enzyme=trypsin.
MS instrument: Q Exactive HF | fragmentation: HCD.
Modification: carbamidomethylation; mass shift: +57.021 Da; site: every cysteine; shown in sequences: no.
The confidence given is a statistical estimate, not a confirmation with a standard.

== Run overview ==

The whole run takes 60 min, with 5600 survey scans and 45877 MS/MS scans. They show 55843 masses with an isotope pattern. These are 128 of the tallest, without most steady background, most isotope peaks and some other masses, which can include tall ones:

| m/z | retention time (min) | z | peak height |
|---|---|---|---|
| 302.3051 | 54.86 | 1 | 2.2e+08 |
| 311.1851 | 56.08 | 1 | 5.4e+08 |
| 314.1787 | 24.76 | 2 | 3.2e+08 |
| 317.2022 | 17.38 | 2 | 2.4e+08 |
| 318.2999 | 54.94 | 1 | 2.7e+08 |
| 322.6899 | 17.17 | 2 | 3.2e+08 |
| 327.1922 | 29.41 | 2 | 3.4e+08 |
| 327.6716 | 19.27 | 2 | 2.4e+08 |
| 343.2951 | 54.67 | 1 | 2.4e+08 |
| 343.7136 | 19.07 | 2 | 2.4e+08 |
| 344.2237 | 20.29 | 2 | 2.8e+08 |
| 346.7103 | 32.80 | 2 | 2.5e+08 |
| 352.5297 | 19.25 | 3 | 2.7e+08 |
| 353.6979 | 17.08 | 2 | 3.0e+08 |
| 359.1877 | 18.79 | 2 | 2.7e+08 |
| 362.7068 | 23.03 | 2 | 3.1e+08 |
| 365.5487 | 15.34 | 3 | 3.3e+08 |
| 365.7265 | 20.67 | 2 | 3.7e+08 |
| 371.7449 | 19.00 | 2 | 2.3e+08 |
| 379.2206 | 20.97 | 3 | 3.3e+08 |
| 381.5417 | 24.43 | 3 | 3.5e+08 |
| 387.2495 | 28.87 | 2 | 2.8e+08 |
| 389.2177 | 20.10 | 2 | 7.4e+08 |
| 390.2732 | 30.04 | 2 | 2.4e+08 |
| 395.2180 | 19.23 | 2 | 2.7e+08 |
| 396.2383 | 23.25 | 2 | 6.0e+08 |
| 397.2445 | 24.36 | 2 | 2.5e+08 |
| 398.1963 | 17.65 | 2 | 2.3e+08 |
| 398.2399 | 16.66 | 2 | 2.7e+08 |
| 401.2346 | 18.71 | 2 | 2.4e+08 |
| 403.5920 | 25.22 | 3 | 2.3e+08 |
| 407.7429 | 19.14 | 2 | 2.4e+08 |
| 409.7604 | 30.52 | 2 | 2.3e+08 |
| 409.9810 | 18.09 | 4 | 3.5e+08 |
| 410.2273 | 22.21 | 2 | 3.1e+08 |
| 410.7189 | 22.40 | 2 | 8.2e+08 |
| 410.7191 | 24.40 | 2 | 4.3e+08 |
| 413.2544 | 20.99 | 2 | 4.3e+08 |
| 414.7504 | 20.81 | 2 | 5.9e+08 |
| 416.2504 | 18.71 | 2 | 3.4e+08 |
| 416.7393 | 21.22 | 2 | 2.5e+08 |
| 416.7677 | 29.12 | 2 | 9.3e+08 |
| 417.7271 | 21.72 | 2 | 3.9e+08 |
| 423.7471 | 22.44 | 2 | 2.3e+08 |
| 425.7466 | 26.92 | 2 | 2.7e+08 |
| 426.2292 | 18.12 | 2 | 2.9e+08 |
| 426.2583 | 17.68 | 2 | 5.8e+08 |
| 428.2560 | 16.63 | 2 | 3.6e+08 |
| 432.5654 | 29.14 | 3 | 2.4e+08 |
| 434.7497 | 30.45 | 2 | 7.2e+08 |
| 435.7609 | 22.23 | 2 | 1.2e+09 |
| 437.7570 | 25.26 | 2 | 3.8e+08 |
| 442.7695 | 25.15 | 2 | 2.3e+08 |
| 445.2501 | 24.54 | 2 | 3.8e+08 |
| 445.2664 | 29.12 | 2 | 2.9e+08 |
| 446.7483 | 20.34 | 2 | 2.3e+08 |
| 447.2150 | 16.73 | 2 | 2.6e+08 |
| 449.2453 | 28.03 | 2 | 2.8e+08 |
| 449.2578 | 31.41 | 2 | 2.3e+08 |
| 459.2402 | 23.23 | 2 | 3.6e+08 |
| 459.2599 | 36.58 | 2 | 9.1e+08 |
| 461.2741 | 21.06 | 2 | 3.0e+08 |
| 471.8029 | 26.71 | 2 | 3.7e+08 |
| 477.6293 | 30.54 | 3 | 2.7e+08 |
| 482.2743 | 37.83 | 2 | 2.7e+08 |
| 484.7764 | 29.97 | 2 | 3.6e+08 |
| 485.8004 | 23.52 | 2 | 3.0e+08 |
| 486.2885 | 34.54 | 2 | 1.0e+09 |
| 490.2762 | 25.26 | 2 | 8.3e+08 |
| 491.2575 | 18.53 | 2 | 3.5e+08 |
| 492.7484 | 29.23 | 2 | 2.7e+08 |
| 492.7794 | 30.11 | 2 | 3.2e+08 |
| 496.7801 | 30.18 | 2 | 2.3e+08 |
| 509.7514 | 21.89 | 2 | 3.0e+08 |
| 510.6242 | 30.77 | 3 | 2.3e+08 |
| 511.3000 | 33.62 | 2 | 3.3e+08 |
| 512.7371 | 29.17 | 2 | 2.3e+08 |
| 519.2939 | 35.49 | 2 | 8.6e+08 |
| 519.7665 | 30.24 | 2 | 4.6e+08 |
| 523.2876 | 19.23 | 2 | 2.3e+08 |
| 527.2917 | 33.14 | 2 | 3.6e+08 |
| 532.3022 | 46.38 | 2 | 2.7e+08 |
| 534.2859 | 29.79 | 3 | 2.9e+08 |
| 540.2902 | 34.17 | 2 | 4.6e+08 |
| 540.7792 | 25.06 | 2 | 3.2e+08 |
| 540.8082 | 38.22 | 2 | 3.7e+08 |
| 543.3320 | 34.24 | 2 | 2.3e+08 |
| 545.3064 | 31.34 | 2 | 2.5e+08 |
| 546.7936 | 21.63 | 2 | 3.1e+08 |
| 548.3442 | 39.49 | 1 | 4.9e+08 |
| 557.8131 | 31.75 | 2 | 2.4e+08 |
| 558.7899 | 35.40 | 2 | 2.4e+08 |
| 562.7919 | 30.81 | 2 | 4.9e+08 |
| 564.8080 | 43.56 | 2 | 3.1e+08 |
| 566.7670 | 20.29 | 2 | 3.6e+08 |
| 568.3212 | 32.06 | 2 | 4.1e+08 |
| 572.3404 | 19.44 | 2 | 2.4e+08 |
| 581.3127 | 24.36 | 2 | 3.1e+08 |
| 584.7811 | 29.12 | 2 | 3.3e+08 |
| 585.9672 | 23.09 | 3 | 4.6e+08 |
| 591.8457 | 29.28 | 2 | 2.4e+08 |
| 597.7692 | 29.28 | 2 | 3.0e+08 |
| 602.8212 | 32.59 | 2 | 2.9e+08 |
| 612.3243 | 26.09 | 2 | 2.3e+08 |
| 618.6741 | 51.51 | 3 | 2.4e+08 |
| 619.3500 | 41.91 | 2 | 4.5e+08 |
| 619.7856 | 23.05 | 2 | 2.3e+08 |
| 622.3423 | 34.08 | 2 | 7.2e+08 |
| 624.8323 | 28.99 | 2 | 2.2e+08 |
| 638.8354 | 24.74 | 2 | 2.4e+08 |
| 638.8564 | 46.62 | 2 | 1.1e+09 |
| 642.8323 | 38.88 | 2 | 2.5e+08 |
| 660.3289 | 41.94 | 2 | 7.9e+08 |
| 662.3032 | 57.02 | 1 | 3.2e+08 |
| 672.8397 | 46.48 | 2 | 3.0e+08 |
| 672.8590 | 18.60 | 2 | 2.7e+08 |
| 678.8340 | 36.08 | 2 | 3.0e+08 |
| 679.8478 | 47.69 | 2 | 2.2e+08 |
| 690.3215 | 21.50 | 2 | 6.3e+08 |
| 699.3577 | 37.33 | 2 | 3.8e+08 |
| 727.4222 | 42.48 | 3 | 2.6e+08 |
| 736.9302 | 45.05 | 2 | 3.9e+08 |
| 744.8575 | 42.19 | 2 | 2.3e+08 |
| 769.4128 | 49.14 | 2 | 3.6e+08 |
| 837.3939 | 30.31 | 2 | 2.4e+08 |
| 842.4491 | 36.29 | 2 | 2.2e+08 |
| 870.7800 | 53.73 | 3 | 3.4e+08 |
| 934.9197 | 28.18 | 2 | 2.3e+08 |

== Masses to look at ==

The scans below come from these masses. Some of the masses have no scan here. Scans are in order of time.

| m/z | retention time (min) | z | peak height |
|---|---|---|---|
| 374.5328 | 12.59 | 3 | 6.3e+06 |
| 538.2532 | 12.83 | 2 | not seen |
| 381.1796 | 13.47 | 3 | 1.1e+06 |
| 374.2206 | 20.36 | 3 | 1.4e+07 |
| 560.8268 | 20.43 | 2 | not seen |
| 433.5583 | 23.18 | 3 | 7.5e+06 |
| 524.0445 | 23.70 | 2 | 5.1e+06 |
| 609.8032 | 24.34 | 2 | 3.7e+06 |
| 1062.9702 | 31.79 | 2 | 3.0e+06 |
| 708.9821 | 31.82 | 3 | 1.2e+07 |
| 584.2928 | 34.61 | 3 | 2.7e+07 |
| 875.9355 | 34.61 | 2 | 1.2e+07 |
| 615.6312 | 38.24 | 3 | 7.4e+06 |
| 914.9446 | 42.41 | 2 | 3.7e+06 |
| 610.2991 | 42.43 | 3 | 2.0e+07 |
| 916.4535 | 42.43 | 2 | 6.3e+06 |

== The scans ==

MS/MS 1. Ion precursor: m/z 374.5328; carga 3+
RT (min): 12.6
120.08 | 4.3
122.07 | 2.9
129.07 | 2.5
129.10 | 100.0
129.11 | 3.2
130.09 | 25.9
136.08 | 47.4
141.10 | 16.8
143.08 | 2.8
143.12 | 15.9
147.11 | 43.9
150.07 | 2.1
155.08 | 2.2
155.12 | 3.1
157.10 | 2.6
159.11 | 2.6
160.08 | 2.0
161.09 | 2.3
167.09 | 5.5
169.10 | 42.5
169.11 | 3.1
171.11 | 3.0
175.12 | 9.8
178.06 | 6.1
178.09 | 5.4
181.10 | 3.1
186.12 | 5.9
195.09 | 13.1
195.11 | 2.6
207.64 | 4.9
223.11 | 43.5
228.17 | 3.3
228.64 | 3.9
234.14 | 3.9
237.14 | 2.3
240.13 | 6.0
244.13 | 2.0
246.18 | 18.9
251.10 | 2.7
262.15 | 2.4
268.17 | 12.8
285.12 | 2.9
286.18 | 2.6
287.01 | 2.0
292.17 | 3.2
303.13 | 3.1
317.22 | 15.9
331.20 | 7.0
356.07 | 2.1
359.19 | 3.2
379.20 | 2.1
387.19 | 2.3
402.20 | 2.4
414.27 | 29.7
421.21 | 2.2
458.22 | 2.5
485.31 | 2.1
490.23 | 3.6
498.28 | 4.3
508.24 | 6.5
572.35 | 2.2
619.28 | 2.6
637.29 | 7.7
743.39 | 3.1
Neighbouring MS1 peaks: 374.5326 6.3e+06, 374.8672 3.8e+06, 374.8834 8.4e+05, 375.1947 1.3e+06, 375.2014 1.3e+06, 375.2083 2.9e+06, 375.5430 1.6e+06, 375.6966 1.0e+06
Marked peaks:
mz,ion
147.11,y1 +K
246.18,y2 +V
317.22,y3 +A
159.11,y3^2
414.27,y4 +P
207.64,y4^2
485.31,y5 +A
743.39,y7 +EE
251.10,b2 +SY
379.20,b3 +K
508.24,b4 +E
637.29,b5 +E
129.10,y1-18
130.09,y1-17
228.17,y2-18
181.10,b3-18^2
490.23,b4-18
619.28,b5-18
223.11,a2
141.10,int(AP-28)
143.12,int(AV-28)
169.10,int(AP)
171.11,int(AV)
240.13,int(APA)
268.17,int(PAV)
292.17,int(YK)
387.19,int(KEE)
421.21,int(YKE)
458.22,int(KEEA)
136.08,imm Y
Rank 1: SYKEEAPAVK
Certainty: very high

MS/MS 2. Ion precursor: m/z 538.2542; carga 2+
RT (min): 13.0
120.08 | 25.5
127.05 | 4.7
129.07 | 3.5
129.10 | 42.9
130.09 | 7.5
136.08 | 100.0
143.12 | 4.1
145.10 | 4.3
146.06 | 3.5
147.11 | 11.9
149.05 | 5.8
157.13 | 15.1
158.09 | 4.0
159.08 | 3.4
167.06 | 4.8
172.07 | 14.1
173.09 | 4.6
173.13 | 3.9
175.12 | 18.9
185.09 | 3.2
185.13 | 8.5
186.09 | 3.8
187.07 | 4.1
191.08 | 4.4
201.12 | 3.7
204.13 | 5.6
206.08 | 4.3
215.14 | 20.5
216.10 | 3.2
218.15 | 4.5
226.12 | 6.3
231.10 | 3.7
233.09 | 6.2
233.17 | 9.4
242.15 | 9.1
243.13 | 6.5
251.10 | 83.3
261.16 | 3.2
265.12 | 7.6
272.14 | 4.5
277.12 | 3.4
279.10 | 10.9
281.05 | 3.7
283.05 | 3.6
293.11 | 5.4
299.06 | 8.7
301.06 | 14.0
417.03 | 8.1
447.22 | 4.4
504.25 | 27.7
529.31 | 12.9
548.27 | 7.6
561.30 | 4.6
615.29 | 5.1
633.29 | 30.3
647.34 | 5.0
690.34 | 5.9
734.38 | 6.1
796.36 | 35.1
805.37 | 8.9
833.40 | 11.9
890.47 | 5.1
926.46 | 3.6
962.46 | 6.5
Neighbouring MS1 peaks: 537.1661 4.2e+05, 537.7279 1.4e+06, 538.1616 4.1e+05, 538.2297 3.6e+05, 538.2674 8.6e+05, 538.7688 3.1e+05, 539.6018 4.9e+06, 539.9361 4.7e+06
Marked peaks:
mz,ion
175.12,y1 +R
561.30,y5
690.34,y6 +E
805.37,y7 +D
172.07,b2 +GN
158.09,y1-17
Rank 1: GNVDETEVGR
Certainty: high

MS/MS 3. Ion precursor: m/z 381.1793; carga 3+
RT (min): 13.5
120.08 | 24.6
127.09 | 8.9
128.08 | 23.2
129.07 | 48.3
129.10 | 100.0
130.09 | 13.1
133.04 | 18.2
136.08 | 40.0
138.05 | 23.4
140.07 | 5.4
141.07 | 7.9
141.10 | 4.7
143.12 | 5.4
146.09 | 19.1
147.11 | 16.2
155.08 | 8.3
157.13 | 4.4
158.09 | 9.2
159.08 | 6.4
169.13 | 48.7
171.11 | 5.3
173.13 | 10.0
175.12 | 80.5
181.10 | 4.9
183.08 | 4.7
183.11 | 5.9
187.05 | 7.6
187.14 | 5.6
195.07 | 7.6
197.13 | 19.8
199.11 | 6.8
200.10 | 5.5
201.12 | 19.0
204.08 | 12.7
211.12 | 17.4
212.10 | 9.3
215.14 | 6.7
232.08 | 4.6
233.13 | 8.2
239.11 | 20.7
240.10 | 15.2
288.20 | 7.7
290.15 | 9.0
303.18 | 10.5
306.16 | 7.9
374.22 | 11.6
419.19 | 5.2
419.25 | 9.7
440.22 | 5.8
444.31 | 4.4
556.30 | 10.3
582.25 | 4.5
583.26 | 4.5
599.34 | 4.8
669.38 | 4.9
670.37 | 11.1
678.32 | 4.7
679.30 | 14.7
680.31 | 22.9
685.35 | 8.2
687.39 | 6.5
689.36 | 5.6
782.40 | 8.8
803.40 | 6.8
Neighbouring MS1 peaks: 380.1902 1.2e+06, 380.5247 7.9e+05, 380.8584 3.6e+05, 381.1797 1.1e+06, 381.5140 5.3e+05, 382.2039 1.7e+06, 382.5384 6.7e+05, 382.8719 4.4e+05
Marked peaks:
mz,ion
175.12,y1 +R
306.16,y2 +M
419.25,y3 +I
556.30,y4 +H
685.35,y5 +E
782.40,y6 +P
232.08,b2 +CA
158.09,y1-17
133.04,a1
204.08,a2
Rank 1: CAQPEHIMR
Certainty: very high

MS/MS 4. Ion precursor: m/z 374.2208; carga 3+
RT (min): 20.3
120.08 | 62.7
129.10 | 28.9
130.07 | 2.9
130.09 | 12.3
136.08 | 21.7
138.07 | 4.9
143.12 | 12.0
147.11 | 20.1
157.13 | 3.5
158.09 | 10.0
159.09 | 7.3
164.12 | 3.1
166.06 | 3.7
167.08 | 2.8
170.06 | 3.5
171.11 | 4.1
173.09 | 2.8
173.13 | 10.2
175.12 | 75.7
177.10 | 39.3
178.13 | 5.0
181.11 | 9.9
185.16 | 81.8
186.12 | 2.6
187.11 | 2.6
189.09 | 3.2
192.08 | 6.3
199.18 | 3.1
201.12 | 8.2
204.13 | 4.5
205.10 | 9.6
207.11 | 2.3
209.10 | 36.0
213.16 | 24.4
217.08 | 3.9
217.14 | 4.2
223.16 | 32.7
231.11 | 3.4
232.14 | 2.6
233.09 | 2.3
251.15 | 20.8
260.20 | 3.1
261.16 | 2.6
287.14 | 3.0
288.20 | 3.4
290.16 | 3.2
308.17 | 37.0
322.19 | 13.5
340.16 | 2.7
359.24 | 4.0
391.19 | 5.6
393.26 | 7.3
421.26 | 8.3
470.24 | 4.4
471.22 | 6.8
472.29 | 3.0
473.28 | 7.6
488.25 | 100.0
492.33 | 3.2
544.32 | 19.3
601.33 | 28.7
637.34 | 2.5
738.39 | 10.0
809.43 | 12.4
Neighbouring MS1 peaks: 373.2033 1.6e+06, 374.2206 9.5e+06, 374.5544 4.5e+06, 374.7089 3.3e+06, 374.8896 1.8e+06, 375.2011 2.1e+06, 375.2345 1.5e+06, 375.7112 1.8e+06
Marked peaks:
mz,ion
175.12,y1 +R
391.19,y3 +SE
488.25,y4 +P
601.33,y5 +I
738.39,y6 +H
809.43,y7 +A
213.16,b2 +VL
158.09,y1-17
287.14,y2-17
470.24,y4-18
471.22,y4-17
185.16,a2
143.12,int(VA-28)
171.11,int(VA)
181.11,int(AH-28)
189.09,int(SE-28)
209.10,int(AH)
217.08,int(SE)
223.16,int(HI-28)
251.15,int(HI)
308.17,int(VAH)
322.19,int(AHI)
421.26,int(LVAH)
Rank 1: VLVAHIPSER
Certainty: very high

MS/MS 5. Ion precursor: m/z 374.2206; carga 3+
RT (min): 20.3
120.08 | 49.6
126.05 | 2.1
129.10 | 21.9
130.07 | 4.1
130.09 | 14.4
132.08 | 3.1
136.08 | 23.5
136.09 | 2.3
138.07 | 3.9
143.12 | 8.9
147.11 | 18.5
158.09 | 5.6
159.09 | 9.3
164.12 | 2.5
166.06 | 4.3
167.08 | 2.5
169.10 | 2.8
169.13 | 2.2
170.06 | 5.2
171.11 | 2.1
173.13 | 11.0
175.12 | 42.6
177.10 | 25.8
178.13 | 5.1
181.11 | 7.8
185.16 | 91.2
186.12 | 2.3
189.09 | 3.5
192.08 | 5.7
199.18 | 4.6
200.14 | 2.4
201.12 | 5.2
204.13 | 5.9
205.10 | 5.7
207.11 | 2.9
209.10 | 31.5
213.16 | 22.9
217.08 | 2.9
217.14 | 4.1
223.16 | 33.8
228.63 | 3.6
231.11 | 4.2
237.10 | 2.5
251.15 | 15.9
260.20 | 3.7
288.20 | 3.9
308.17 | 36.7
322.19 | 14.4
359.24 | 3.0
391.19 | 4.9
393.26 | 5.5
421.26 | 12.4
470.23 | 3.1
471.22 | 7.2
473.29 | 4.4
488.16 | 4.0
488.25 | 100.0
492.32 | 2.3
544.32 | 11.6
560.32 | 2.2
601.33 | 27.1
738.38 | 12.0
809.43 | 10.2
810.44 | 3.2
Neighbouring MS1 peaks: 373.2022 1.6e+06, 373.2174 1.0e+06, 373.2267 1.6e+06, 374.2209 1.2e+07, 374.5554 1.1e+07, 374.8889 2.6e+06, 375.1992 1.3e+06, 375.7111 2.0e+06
Same precursor as scan 4 and at about the same time. Recurring here: that scan's b2, y1, y3, y4, y5, y6 and y7.
Marked peaks:
mz,ion
175.12,y1 +R
391.19,y3 +SE
488.25,y4 +P
601.33,y5 +I
738.38,y6 +H
809.43,y7 +A
213.16,b2 +VL
158.09,y1-17
470.23,y4-18
471.22,y4-17
185.16,a2
143.12,int(VA-28)
171.11,int(VA)
181.11,int(AH-28)
189.09,int(SE-28)
209.10,int(AH)
217.08,int(SE)
223.16,int(HI-28)
251.15,int(HI)
308.17,int(VAH)
322.19,int(AHI)
421.26,int(LVAH)
Rank 1: VLVAHIPSER
Certainty: very high

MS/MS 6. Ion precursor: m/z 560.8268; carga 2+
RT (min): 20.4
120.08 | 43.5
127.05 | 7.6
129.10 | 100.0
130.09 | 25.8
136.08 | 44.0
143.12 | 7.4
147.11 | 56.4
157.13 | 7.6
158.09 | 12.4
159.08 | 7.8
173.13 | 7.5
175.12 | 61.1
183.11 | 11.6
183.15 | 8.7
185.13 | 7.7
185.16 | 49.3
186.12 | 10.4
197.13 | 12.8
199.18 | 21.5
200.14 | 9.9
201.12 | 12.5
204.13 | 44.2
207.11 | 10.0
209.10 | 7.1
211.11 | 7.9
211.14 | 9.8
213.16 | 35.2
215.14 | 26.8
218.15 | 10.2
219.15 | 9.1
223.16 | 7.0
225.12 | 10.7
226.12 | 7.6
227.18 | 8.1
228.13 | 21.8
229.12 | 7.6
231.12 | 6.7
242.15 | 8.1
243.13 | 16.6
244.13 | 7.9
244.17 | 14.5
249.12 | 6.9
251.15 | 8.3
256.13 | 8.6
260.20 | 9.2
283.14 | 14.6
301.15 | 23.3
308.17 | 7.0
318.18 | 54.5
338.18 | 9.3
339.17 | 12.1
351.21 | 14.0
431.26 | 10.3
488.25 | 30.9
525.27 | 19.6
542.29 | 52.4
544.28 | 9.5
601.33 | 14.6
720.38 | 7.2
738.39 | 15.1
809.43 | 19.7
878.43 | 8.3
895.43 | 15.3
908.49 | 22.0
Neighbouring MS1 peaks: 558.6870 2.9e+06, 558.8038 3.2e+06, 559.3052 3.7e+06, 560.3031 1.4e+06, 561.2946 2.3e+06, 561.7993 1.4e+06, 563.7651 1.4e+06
Same neutral mass as scan 5, at another charge and at about the same time. Shared peaks include that scan's b2, y1, y4, y5, y6 and y7.
Marked peaks:
mz,ion
175.12,y1 +R
488.25,y4 +PSE
601.33,y5 +I
738.39,y6 +H
809.43,y7 +A
908.49,y8 +V
213.16,b2 +VL
158.09,y1-17
720.38,y6-18
185.16,a2
308.17,int(VAH)
Rank 1: VLVAHIPSER
Certainty: very high

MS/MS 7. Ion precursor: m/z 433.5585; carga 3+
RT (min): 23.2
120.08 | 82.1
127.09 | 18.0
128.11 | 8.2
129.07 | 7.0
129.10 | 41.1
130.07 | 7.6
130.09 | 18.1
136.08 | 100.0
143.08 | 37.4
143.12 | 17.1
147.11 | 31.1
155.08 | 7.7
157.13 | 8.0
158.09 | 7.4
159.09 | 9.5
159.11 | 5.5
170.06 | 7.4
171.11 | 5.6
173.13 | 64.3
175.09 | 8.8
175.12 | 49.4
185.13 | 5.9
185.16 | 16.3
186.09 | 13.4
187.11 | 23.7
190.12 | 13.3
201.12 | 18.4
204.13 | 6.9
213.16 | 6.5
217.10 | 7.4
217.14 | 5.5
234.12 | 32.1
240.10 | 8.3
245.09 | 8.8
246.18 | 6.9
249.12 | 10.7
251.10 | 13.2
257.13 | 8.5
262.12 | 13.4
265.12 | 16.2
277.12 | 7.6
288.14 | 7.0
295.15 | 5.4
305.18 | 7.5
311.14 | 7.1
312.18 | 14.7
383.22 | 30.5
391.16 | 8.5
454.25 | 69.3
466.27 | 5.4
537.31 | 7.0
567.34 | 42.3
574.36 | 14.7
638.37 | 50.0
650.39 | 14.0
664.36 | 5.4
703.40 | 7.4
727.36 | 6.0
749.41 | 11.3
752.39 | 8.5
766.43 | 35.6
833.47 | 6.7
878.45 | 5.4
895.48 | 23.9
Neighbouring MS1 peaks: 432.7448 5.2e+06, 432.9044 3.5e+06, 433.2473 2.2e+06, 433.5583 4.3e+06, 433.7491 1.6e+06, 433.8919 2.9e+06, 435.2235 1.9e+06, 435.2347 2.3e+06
Marked peaks:
mz,ion
175.12,y1 +R
312.18,y2 +H
383.22,y3 +A
454.25,y4 +A
567.34,y5 +L
638.37,y6 +A
766.43,y7 +Q
895.48,y8 +E
143.08,b2 +AA
257.13,b3 +N
158.09,y1-17
295.15,y2-17
749.41,y7-17
878.45,y8-17
240.10,b3-17
157.13,int(AL-28)
185.13,int(AL)
186.09,int(AN)
234.12,int(NF-28)
249.12,int(FE-28)
262.12,int(NF)
277.12,int(FE)
120.08,imm F
Rank 1: AANFEQALAAHR
Certainty: very high

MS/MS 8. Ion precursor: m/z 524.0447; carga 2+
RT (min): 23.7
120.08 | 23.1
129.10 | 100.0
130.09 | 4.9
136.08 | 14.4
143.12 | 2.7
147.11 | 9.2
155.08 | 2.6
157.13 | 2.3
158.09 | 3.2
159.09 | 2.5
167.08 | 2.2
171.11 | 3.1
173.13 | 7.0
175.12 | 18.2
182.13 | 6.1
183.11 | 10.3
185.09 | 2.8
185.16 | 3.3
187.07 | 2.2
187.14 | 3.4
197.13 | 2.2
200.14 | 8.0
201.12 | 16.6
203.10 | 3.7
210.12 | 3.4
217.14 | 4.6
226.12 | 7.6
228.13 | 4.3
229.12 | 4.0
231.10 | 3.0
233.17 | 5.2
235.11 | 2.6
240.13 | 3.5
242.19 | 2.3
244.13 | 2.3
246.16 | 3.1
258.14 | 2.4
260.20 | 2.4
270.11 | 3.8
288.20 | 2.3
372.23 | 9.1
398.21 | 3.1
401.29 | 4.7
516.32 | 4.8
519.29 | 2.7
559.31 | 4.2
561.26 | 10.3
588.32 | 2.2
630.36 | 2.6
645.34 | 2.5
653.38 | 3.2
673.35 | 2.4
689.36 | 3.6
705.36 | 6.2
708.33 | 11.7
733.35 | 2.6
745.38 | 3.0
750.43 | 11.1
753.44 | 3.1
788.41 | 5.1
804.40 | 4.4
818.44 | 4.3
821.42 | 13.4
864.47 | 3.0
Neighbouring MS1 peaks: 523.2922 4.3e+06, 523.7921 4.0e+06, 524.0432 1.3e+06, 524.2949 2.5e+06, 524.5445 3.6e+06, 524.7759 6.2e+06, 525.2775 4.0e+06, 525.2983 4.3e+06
Marked peaks: none
Rank 1: no reliable match

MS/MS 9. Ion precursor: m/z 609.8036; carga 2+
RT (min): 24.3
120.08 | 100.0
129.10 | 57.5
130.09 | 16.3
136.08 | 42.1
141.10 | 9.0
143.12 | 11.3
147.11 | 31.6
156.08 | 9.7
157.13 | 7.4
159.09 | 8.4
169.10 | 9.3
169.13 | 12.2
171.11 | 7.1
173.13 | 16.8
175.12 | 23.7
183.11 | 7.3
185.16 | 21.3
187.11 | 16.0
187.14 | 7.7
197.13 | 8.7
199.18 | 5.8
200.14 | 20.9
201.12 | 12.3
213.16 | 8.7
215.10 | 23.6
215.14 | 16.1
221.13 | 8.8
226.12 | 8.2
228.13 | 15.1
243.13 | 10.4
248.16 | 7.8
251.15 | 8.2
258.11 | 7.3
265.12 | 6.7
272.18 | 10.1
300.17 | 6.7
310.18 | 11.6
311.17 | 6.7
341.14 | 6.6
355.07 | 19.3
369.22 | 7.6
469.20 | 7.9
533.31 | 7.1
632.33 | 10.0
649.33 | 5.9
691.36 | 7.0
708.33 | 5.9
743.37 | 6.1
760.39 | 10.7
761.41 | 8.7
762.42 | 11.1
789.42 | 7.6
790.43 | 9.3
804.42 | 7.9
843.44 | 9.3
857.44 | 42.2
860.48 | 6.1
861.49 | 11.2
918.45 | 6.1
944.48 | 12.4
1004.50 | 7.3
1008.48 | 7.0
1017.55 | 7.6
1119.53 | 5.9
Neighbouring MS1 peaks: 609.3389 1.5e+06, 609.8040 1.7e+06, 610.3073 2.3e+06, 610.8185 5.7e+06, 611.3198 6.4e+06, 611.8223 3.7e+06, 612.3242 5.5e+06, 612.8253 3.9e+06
Marked peaks:
mz,ion
147.11,y1 +K
632.33,y5
760.39,y6 +Q
857.44,y7 +P
1004.50,y8 +F
1119.53,y9 +D
215.10,b2 +VD
129.10,y1-18
130.09,y1-17
187.11,a2
341.14,int(PQD)
469.20,int(PQDQ)
120.08,imm F
Rank 1: VDFPQDQLEK
Certainty: very high

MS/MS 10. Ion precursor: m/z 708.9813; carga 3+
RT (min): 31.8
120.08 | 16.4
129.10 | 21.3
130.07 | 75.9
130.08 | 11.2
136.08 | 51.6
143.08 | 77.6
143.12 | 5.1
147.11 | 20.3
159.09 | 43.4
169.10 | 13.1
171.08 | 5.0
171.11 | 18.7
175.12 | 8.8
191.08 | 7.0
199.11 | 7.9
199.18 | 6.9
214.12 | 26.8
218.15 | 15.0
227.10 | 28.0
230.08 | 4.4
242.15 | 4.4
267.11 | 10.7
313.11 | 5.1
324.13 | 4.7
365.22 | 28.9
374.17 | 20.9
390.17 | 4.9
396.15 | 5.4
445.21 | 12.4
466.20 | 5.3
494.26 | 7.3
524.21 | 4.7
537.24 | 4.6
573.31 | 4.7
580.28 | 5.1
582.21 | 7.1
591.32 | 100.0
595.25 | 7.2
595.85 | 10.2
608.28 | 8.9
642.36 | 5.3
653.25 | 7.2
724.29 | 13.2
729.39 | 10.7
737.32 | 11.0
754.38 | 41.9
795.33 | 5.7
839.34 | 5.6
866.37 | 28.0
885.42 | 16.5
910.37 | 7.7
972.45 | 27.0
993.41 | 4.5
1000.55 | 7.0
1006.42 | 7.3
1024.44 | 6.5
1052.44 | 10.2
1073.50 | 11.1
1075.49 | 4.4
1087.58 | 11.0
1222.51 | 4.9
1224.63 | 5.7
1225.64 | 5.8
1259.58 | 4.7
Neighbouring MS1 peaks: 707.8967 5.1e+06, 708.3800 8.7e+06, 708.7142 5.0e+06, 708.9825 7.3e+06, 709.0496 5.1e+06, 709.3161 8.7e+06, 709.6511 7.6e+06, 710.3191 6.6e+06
Marked peaks:
mz,ion
147.11,y1 +K
218.15,y2 +A
365.22,y3 +F
494.26,y4 +E
591.32,y5 +P
754.38,y6 +Y
885.42,y7 +M
972.45,y8 +S
1073.50,y9 +T
1259.58,y10 +W
143.08,b2 +AA
214.12,b3 +A
608.28,b7
737.32,b8 +E
866.37,b9 +E
1052.44,b10 +W
129.10,y1-18
130.08,y1-17
573.31,y5-18
1222.51,b12-18
580.28,a7
199.11,int(PE-28)
227.10,int(PE)
324.13,int(GEH)
374.17,int(PEF)
390.17,int(YPE)
396.15,int(EHE)
445.21,int(PEFA)
537.24,int(YPEF)
120.08,imm F
136.08,imm Y
159.09,imm W
Rank 1: AAAAGEHEEWTSMYPEFAK
Certainty: very high
Probable second peptide in the scan: LGANSLLSAAHSGTISGPEALR, charge 3, m/z 708.05; its peaks: b2 171.11, y1 175.12, b3 242.15, y6 642.36, y7 729.39, y10 1000.55, y11 1087.58

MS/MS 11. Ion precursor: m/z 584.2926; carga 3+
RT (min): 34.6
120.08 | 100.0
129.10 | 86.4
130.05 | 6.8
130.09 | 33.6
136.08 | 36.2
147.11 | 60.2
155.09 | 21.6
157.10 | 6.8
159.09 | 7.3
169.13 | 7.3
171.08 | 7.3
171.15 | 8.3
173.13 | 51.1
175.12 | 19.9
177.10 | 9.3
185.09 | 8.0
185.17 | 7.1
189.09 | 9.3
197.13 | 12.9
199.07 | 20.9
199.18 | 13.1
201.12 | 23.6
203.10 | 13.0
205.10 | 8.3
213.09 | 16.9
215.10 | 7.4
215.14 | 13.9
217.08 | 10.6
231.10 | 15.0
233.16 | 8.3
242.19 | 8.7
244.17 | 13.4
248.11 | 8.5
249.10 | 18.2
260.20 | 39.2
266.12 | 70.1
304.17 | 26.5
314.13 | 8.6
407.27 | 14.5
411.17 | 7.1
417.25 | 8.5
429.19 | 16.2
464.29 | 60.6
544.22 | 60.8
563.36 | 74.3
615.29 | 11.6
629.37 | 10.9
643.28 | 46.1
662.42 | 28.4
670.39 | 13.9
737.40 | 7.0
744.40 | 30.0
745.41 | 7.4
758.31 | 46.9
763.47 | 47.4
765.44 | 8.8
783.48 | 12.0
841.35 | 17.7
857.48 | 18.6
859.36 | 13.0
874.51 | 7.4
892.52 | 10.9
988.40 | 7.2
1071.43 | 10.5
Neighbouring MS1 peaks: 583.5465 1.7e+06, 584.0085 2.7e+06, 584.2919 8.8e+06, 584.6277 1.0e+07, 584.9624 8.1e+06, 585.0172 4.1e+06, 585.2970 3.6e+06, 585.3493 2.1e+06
Marked peaks:
mz,ion
147.11,y1 +K
260.20,y2 +L
407.27,y3 +F
464.29,y4 +G
563.36,y5 +V
662.42,y6 +V
763.47,y7 +T
892.52,y8 +E
266.12,b2 +HQ
429.19,b3 +Y
544.22,b4 +D
643.28,b5 +V
758.31,b6 +D
859.36,b7 +T
988.40,b8 +E
129.10,y1-18
130.09,y1-17
242.19,y2-18
874.51,y8-18
248.11,b2-18
249.10,b2-17
411.17,b3-18
841.35,b7-18
1071.43,b9-18
615.29,a5
157.10,int(VG)
173.13,int(TV-28)
177.10,int(GF-28)
189.09,int(DT-28)
199.07,int(DT-18)
201.12,int(TV)
203.10,int(TE-28)
205.10,int(GF)
213.09,int(TE-18)
215.10,int(DV)
217.08,int(DT)
231.10,int(TE)
304.17,int(VGF)
417.25,int(VGFL)
120.08,imm F
136.08,imm Y
Rank 1: HQYDVDTETVVGFLK
Certainty: very high

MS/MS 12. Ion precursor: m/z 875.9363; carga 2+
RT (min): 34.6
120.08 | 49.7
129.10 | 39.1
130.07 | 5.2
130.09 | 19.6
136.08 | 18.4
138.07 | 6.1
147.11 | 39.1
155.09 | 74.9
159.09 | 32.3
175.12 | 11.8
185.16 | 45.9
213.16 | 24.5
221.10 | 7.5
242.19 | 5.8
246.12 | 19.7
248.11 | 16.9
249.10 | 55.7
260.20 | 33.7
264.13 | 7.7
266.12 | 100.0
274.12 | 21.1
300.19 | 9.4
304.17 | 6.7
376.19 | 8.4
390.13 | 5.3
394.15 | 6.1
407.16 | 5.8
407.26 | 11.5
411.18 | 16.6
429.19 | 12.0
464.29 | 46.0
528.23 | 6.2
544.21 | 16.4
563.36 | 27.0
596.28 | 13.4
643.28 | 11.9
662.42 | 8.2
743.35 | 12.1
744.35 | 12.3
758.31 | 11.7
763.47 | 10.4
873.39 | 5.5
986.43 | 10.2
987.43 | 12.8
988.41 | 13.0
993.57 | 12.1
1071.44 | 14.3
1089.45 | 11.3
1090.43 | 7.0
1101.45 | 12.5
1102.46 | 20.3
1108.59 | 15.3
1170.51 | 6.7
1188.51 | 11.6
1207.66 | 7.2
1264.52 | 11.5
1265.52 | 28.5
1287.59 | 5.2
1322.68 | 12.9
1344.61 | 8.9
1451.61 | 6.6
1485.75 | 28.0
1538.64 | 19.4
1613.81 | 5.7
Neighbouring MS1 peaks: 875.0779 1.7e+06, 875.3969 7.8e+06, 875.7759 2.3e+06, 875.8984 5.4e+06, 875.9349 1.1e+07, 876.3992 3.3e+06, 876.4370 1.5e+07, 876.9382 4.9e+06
Same neutral mass as scan 11, at another charge and at about the same time. Shared peaks include that scan's b8, y1, y2, y3, y4, y5, y6 and y7.
Marked peaks:
mz,ion
147.11,y1 +K
260.20,y2 +L
407.26,y3 +F
464.29,y4 +G
563.36,y5 +V
662.42,y6 +V
763.47,y7 +T
993.57,y9 +TE
1108.59,y10 +D
1207.66,y11 +V
1322.68,y12 +D
1485.75,y13 +Y
1613.81,y14 +Q
266.12,b2 +HQ
429.19,b3 +Y
544.21,b4 +D
643.28,b5 +V
758.31,b6 +D
988.41,b8 +TE
1089.45,b9 +T
1188.51,b10 +V
1287.59,b11 +V
1344.61,b12 +G
129.10,y1-18
130.09,y1-17
242.19,y2-18
248.11,b2-18
249.10,b2-17
411.18,b3-18
1071.44,b9-18
1170.51,b10-18
304.17,int(VGF)
407.16,int(QYD)
120.08,imm F
136.08,imm Y
Rank 1: HQYDVDTETVVGFLK
Certainty: very high
Probable second peptide in the scan: LVSWYDNEFGYSNR, charge 2, m/z 875.40; its peaks: y1 175.12, b2 213.16, b3 300.19, y3 376.19, y5 596.28, y6 743.35, y8 986.43, y9 1101.45, y10 1264.52

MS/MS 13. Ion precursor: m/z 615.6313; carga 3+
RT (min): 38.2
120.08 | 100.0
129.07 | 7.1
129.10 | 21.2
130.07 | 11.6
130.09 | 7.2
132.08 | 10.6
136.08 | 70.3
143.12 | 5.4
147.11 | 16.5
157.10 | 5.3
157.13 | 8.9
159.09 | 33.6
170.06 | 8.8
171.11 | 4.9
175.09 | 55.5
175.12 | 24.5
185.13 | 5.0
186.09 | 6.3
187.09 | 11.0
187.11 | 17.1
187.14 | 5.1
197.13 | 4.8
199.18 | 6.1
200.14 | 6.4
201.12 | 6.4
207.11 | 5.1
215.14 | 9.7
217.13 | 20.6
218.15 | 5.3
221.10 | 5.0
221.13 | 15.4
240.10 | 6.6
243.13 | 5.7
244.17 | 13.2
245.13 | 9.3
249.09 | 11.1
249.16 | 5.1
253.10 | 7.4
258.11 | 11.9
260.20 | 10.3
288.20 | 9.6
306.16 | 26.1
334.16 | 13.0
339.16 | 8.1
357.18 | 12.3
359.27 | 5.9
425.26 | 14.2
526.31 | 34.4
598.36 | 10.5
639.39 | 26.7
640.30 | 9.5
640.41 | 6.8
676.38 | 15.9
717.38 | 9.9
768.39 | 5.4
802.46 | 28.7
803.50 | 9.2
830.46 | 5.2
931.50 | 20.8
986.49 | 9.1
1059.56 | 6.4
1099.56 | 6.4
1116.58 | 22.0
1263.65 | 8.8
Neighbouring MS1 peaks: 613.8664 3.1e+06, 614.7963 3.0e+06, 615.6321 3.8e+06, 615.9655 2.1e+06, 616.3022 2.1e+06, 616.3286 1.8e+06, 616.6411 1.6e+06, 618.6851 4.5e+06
Marked peaks:
mz,ion
175.12,y1 +R
288.20,y2 +L
425.26,y3 +H
526.31,y4 +T
639.39,y5 +L
802.46,y6 +Y
931.50,y7 +E
1059.56,y8 +Q
1116.58,y9 +G
1263.65,y10 +F
334.16,b2 +FW
1099.56,y9-17
306.16,a2
186.09,int(GQ)
187.14,int(LT-28)
197.13,int(LT-18)
215.14,int(LT)
221.10,int(M(+15.99)T-28)
240.10,int(QE-18)
249.09,int(M(+15.99)T)
258.11,int(QE)
120.08,imm F
136.08,imm Y
159.09,imm W
Rank 1: FWM(+15.99)TFGQEYLTHLR
Certainty: very high

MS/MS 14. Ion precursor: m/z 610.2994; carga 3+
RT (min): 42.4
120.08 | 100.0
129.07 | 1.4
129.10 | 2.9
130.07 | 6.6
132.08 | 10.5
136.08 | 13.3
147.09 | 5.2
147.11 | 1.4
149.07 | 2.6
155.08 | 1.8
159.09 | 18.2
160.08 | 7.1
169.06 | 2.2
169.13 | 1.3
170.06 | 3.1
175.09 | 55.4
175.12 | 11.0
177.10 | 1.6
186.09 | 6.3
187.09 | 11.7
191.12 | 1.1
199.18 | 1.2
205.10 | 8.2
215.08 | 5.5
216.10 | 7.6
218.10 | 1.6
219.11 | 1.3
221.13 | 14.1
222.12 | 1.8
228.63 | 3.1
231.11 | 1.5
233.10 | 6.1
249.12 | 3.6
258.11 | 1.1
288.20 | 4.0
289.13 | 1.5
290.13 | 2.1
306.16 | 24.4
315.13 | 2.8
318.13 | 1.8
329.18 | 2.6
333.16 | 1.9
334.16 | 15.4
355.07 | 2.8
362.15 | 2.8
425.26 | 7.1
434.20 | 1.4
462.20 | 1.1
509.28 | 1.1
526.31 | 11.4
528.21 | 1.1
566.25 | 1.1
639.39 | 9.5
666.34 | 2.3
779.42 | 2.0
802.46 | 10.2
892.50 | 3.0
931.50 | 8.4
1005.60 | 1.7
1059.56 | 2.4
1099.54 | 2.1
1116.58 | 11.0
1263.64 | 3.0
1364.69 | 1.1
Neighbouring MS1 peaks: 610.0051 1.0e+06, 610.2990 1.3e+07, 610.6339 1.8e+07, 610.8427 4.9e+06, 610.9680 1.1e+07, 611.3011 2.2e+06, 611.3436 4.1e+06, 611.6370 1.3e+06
Against scan 13, the neutral mass is about 16.00 Da lighter. Shared peaks include that scan's y3, y4, y5, y6, y7, y8, y9 and y10.
Marked peaks:
mz,ion
175.12,y1 +R
288.20,y2 +L
425.26,y3 +H
526.31,y4 +T
639.39,y5 +L
802.46,y6 +Y
931.50,y7 +E
1059.56,y8 +Q
1116.58,y9 +G
1263.64,y10 +F
1364.69,y11 +T
334.16,b2 +FW
566.25,b4 +MT
509.28,y4-17
1099.54,y9-17
306.16,a2
186.09,int(GQ)
205.10,int(MT-28)
215.08,int(MT-18)
221.13,int(TF-28)
231.11,int(TF-18)
233.10,int(MT)
249.12,int(TF)
258.11,int(QE)
290.13,int(WM-28)
315.13,int(GQE)
318.13,int(WM)
333.16,int(FGQ)
434.20,int(TFGQ)
462.20,int(FGQE)
120.08,imm F
136.08,imm Y
159.09,imm W
Rank 1: FWMTFGQEYLTHLR
Certainty: very high
Probable second peptide in the scan: SQILISAWFR, charge 2, m/z 610.84; its peaks: b2 216.10, b3 329.18, y5 666.34, y6 779.42, y7 892.50

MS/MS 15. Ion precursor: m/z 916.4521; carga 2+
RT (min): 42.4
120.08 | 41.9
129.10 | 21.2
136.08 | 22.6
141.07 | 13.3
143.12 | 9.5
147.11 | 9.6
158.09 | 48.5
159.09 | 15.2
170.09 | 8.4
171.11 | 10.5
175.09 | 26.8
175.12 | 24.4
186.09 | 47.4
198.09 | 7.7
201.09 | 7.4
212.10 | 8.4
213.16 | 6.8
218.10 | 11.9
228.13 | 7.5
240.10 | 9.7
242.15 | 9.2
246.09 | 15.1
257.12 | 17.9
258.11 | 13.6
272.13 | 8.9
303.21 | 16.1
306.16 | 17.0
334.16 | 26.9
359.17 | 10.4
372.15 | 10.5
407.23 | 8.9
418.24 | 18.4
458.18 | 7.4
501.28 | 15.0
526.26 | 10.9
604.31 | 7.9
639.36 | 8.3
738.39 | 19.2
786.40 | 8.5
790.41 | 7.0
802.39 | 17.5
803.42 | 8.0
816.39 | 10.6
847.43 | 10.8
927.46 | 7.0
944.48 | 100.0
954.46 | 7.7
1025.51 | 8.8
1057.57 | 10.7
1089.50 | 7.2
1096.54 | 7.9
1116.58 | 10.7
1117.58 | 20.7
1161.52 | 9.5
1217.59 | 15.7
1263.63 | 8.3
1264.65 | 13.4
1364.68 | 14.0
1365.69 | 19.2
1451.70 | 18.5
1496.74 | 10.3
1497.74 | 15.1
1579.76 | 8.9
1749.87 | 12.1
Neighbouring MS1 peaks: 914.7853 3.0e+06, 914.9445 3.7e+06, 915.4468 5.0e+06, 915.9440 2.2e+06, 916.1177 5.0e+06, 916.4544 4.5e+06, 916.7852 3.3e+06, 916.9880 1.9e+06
Marked peaks:
mz,ion
175.12,y1 +R
1116.58,y9
1263.63,y10 +F
1364.68,y11 +T
334.16,b2 +FW
158.09,y1-17
306.16,a2
120.08,imm F
136.08,imm Y
159.09,imm W
1117.58,y9 iso1
1365.69,y11 iso1
Rank 1: FWMTFGQEYLTHLR at M+3
Certainty: moderate

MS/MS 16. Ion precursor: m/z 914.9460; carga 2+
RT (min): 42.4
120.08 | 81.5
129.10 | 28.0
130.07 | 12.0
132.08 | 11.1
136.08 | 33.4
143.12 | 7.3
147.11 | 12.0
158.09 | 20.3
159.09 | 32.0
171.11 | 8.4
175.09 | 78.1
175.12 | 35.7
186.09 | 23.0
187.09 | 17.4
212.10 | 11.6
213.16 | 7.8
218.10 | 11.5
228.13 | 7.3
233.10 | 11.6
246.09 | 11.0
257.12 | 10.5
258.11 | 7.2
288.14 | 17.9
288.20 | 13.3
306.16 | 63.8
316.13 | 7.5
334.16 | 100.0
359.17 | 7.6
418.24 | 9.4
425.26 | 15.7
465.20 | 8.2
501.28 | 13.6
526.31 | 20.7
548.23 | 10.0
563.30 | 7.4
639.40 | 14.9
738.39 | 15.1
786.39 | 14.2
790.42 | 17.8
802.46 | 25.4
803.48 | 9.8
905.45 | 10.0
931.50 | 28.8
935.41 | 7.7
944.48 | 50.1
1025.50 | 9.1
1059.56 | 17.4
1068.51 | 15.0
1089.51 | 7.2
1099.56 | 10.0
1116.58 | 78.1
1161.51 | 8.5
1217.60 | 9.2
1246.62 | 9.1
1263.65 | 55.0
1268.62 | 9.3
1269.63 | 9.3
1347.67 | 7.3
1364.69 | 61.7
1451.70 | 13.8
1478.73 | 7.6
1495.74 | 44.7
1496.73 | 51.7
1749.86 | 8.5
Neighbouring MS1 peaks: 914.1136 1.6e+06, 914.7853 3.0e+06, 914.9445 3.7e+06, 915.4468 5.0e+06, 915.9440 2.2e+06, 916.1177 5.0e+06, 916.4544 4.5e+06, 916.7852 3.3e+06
Same neutral mass as scan 14, at another charge and at about the same time. Recurring here: scan 14's y4, y5, y6, y7, y8, y9, y10 and y11.
Marked peaks:
mz,ion
175.12,y1 +R
288.20,y2 +L
425.26,y3 +H
526.31,y4 +T
639.40,y5 +L
802.46,y6 +Y
931.50,y7 +E
1059.56,y8 +Q
1116.58,y9 +G
1263.65,y10 +F
1364.69,y11 +T
1495.74,y12 +M
334.16,b2 +FW
465.20,b3 +M
158.09,y1-17
1099.56,y9-17
1246.62,y10-17
1347.67,y11-17
1478.73,y12-17
548.23,b4-18
306.16,a2
186.09,int(GQ)
233.10,int(MT)
258.11,int(QE)
120.08,imm F
136.08,imm Y
159.09,imm W
1496.73,y12 iso1
Rank 1: FWMTFGQEYLTHLR
Certainty: very high

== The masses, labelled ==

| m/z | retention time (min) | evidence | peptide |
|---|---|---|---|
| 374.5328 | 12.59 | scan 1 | SYKEEAPAVK |
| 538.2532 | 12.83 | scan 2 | GNVDETEVGR |
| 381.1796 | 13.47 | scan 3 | CAQPEHIMR |
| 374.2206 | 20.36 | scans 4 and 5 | VLVAHIPSER |
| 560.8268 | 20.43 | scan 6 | VLVAHIPSER |
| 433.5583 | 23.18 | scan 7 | AANFEQALAAHR |
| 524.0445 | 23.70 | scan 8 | no label |
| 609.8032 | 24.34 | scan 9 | VDFPQDQLEK |
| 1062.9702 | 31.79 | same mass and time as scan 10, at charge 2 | AAAAGEHEEWTSMYPEFAK |
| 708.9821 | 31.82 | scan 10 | AAAAGEHEEWTSMYPEFAK |
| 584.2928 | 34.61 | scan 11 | HQYDVDTETVVGFLK |
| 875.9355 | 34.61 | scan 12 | HQYDVDTETVVGFLK |
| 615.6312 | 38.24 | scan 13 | FWM(+15.99)TFGQEYLTHLR |
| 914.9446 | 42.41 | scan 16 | FWMTFGQEYLTHLR |
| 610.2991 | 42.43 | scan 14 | FWMTFGQEYLTHLR |
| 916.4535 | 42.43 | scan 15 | FWMTFGQEYLTHLR at M+3 (uncertain) |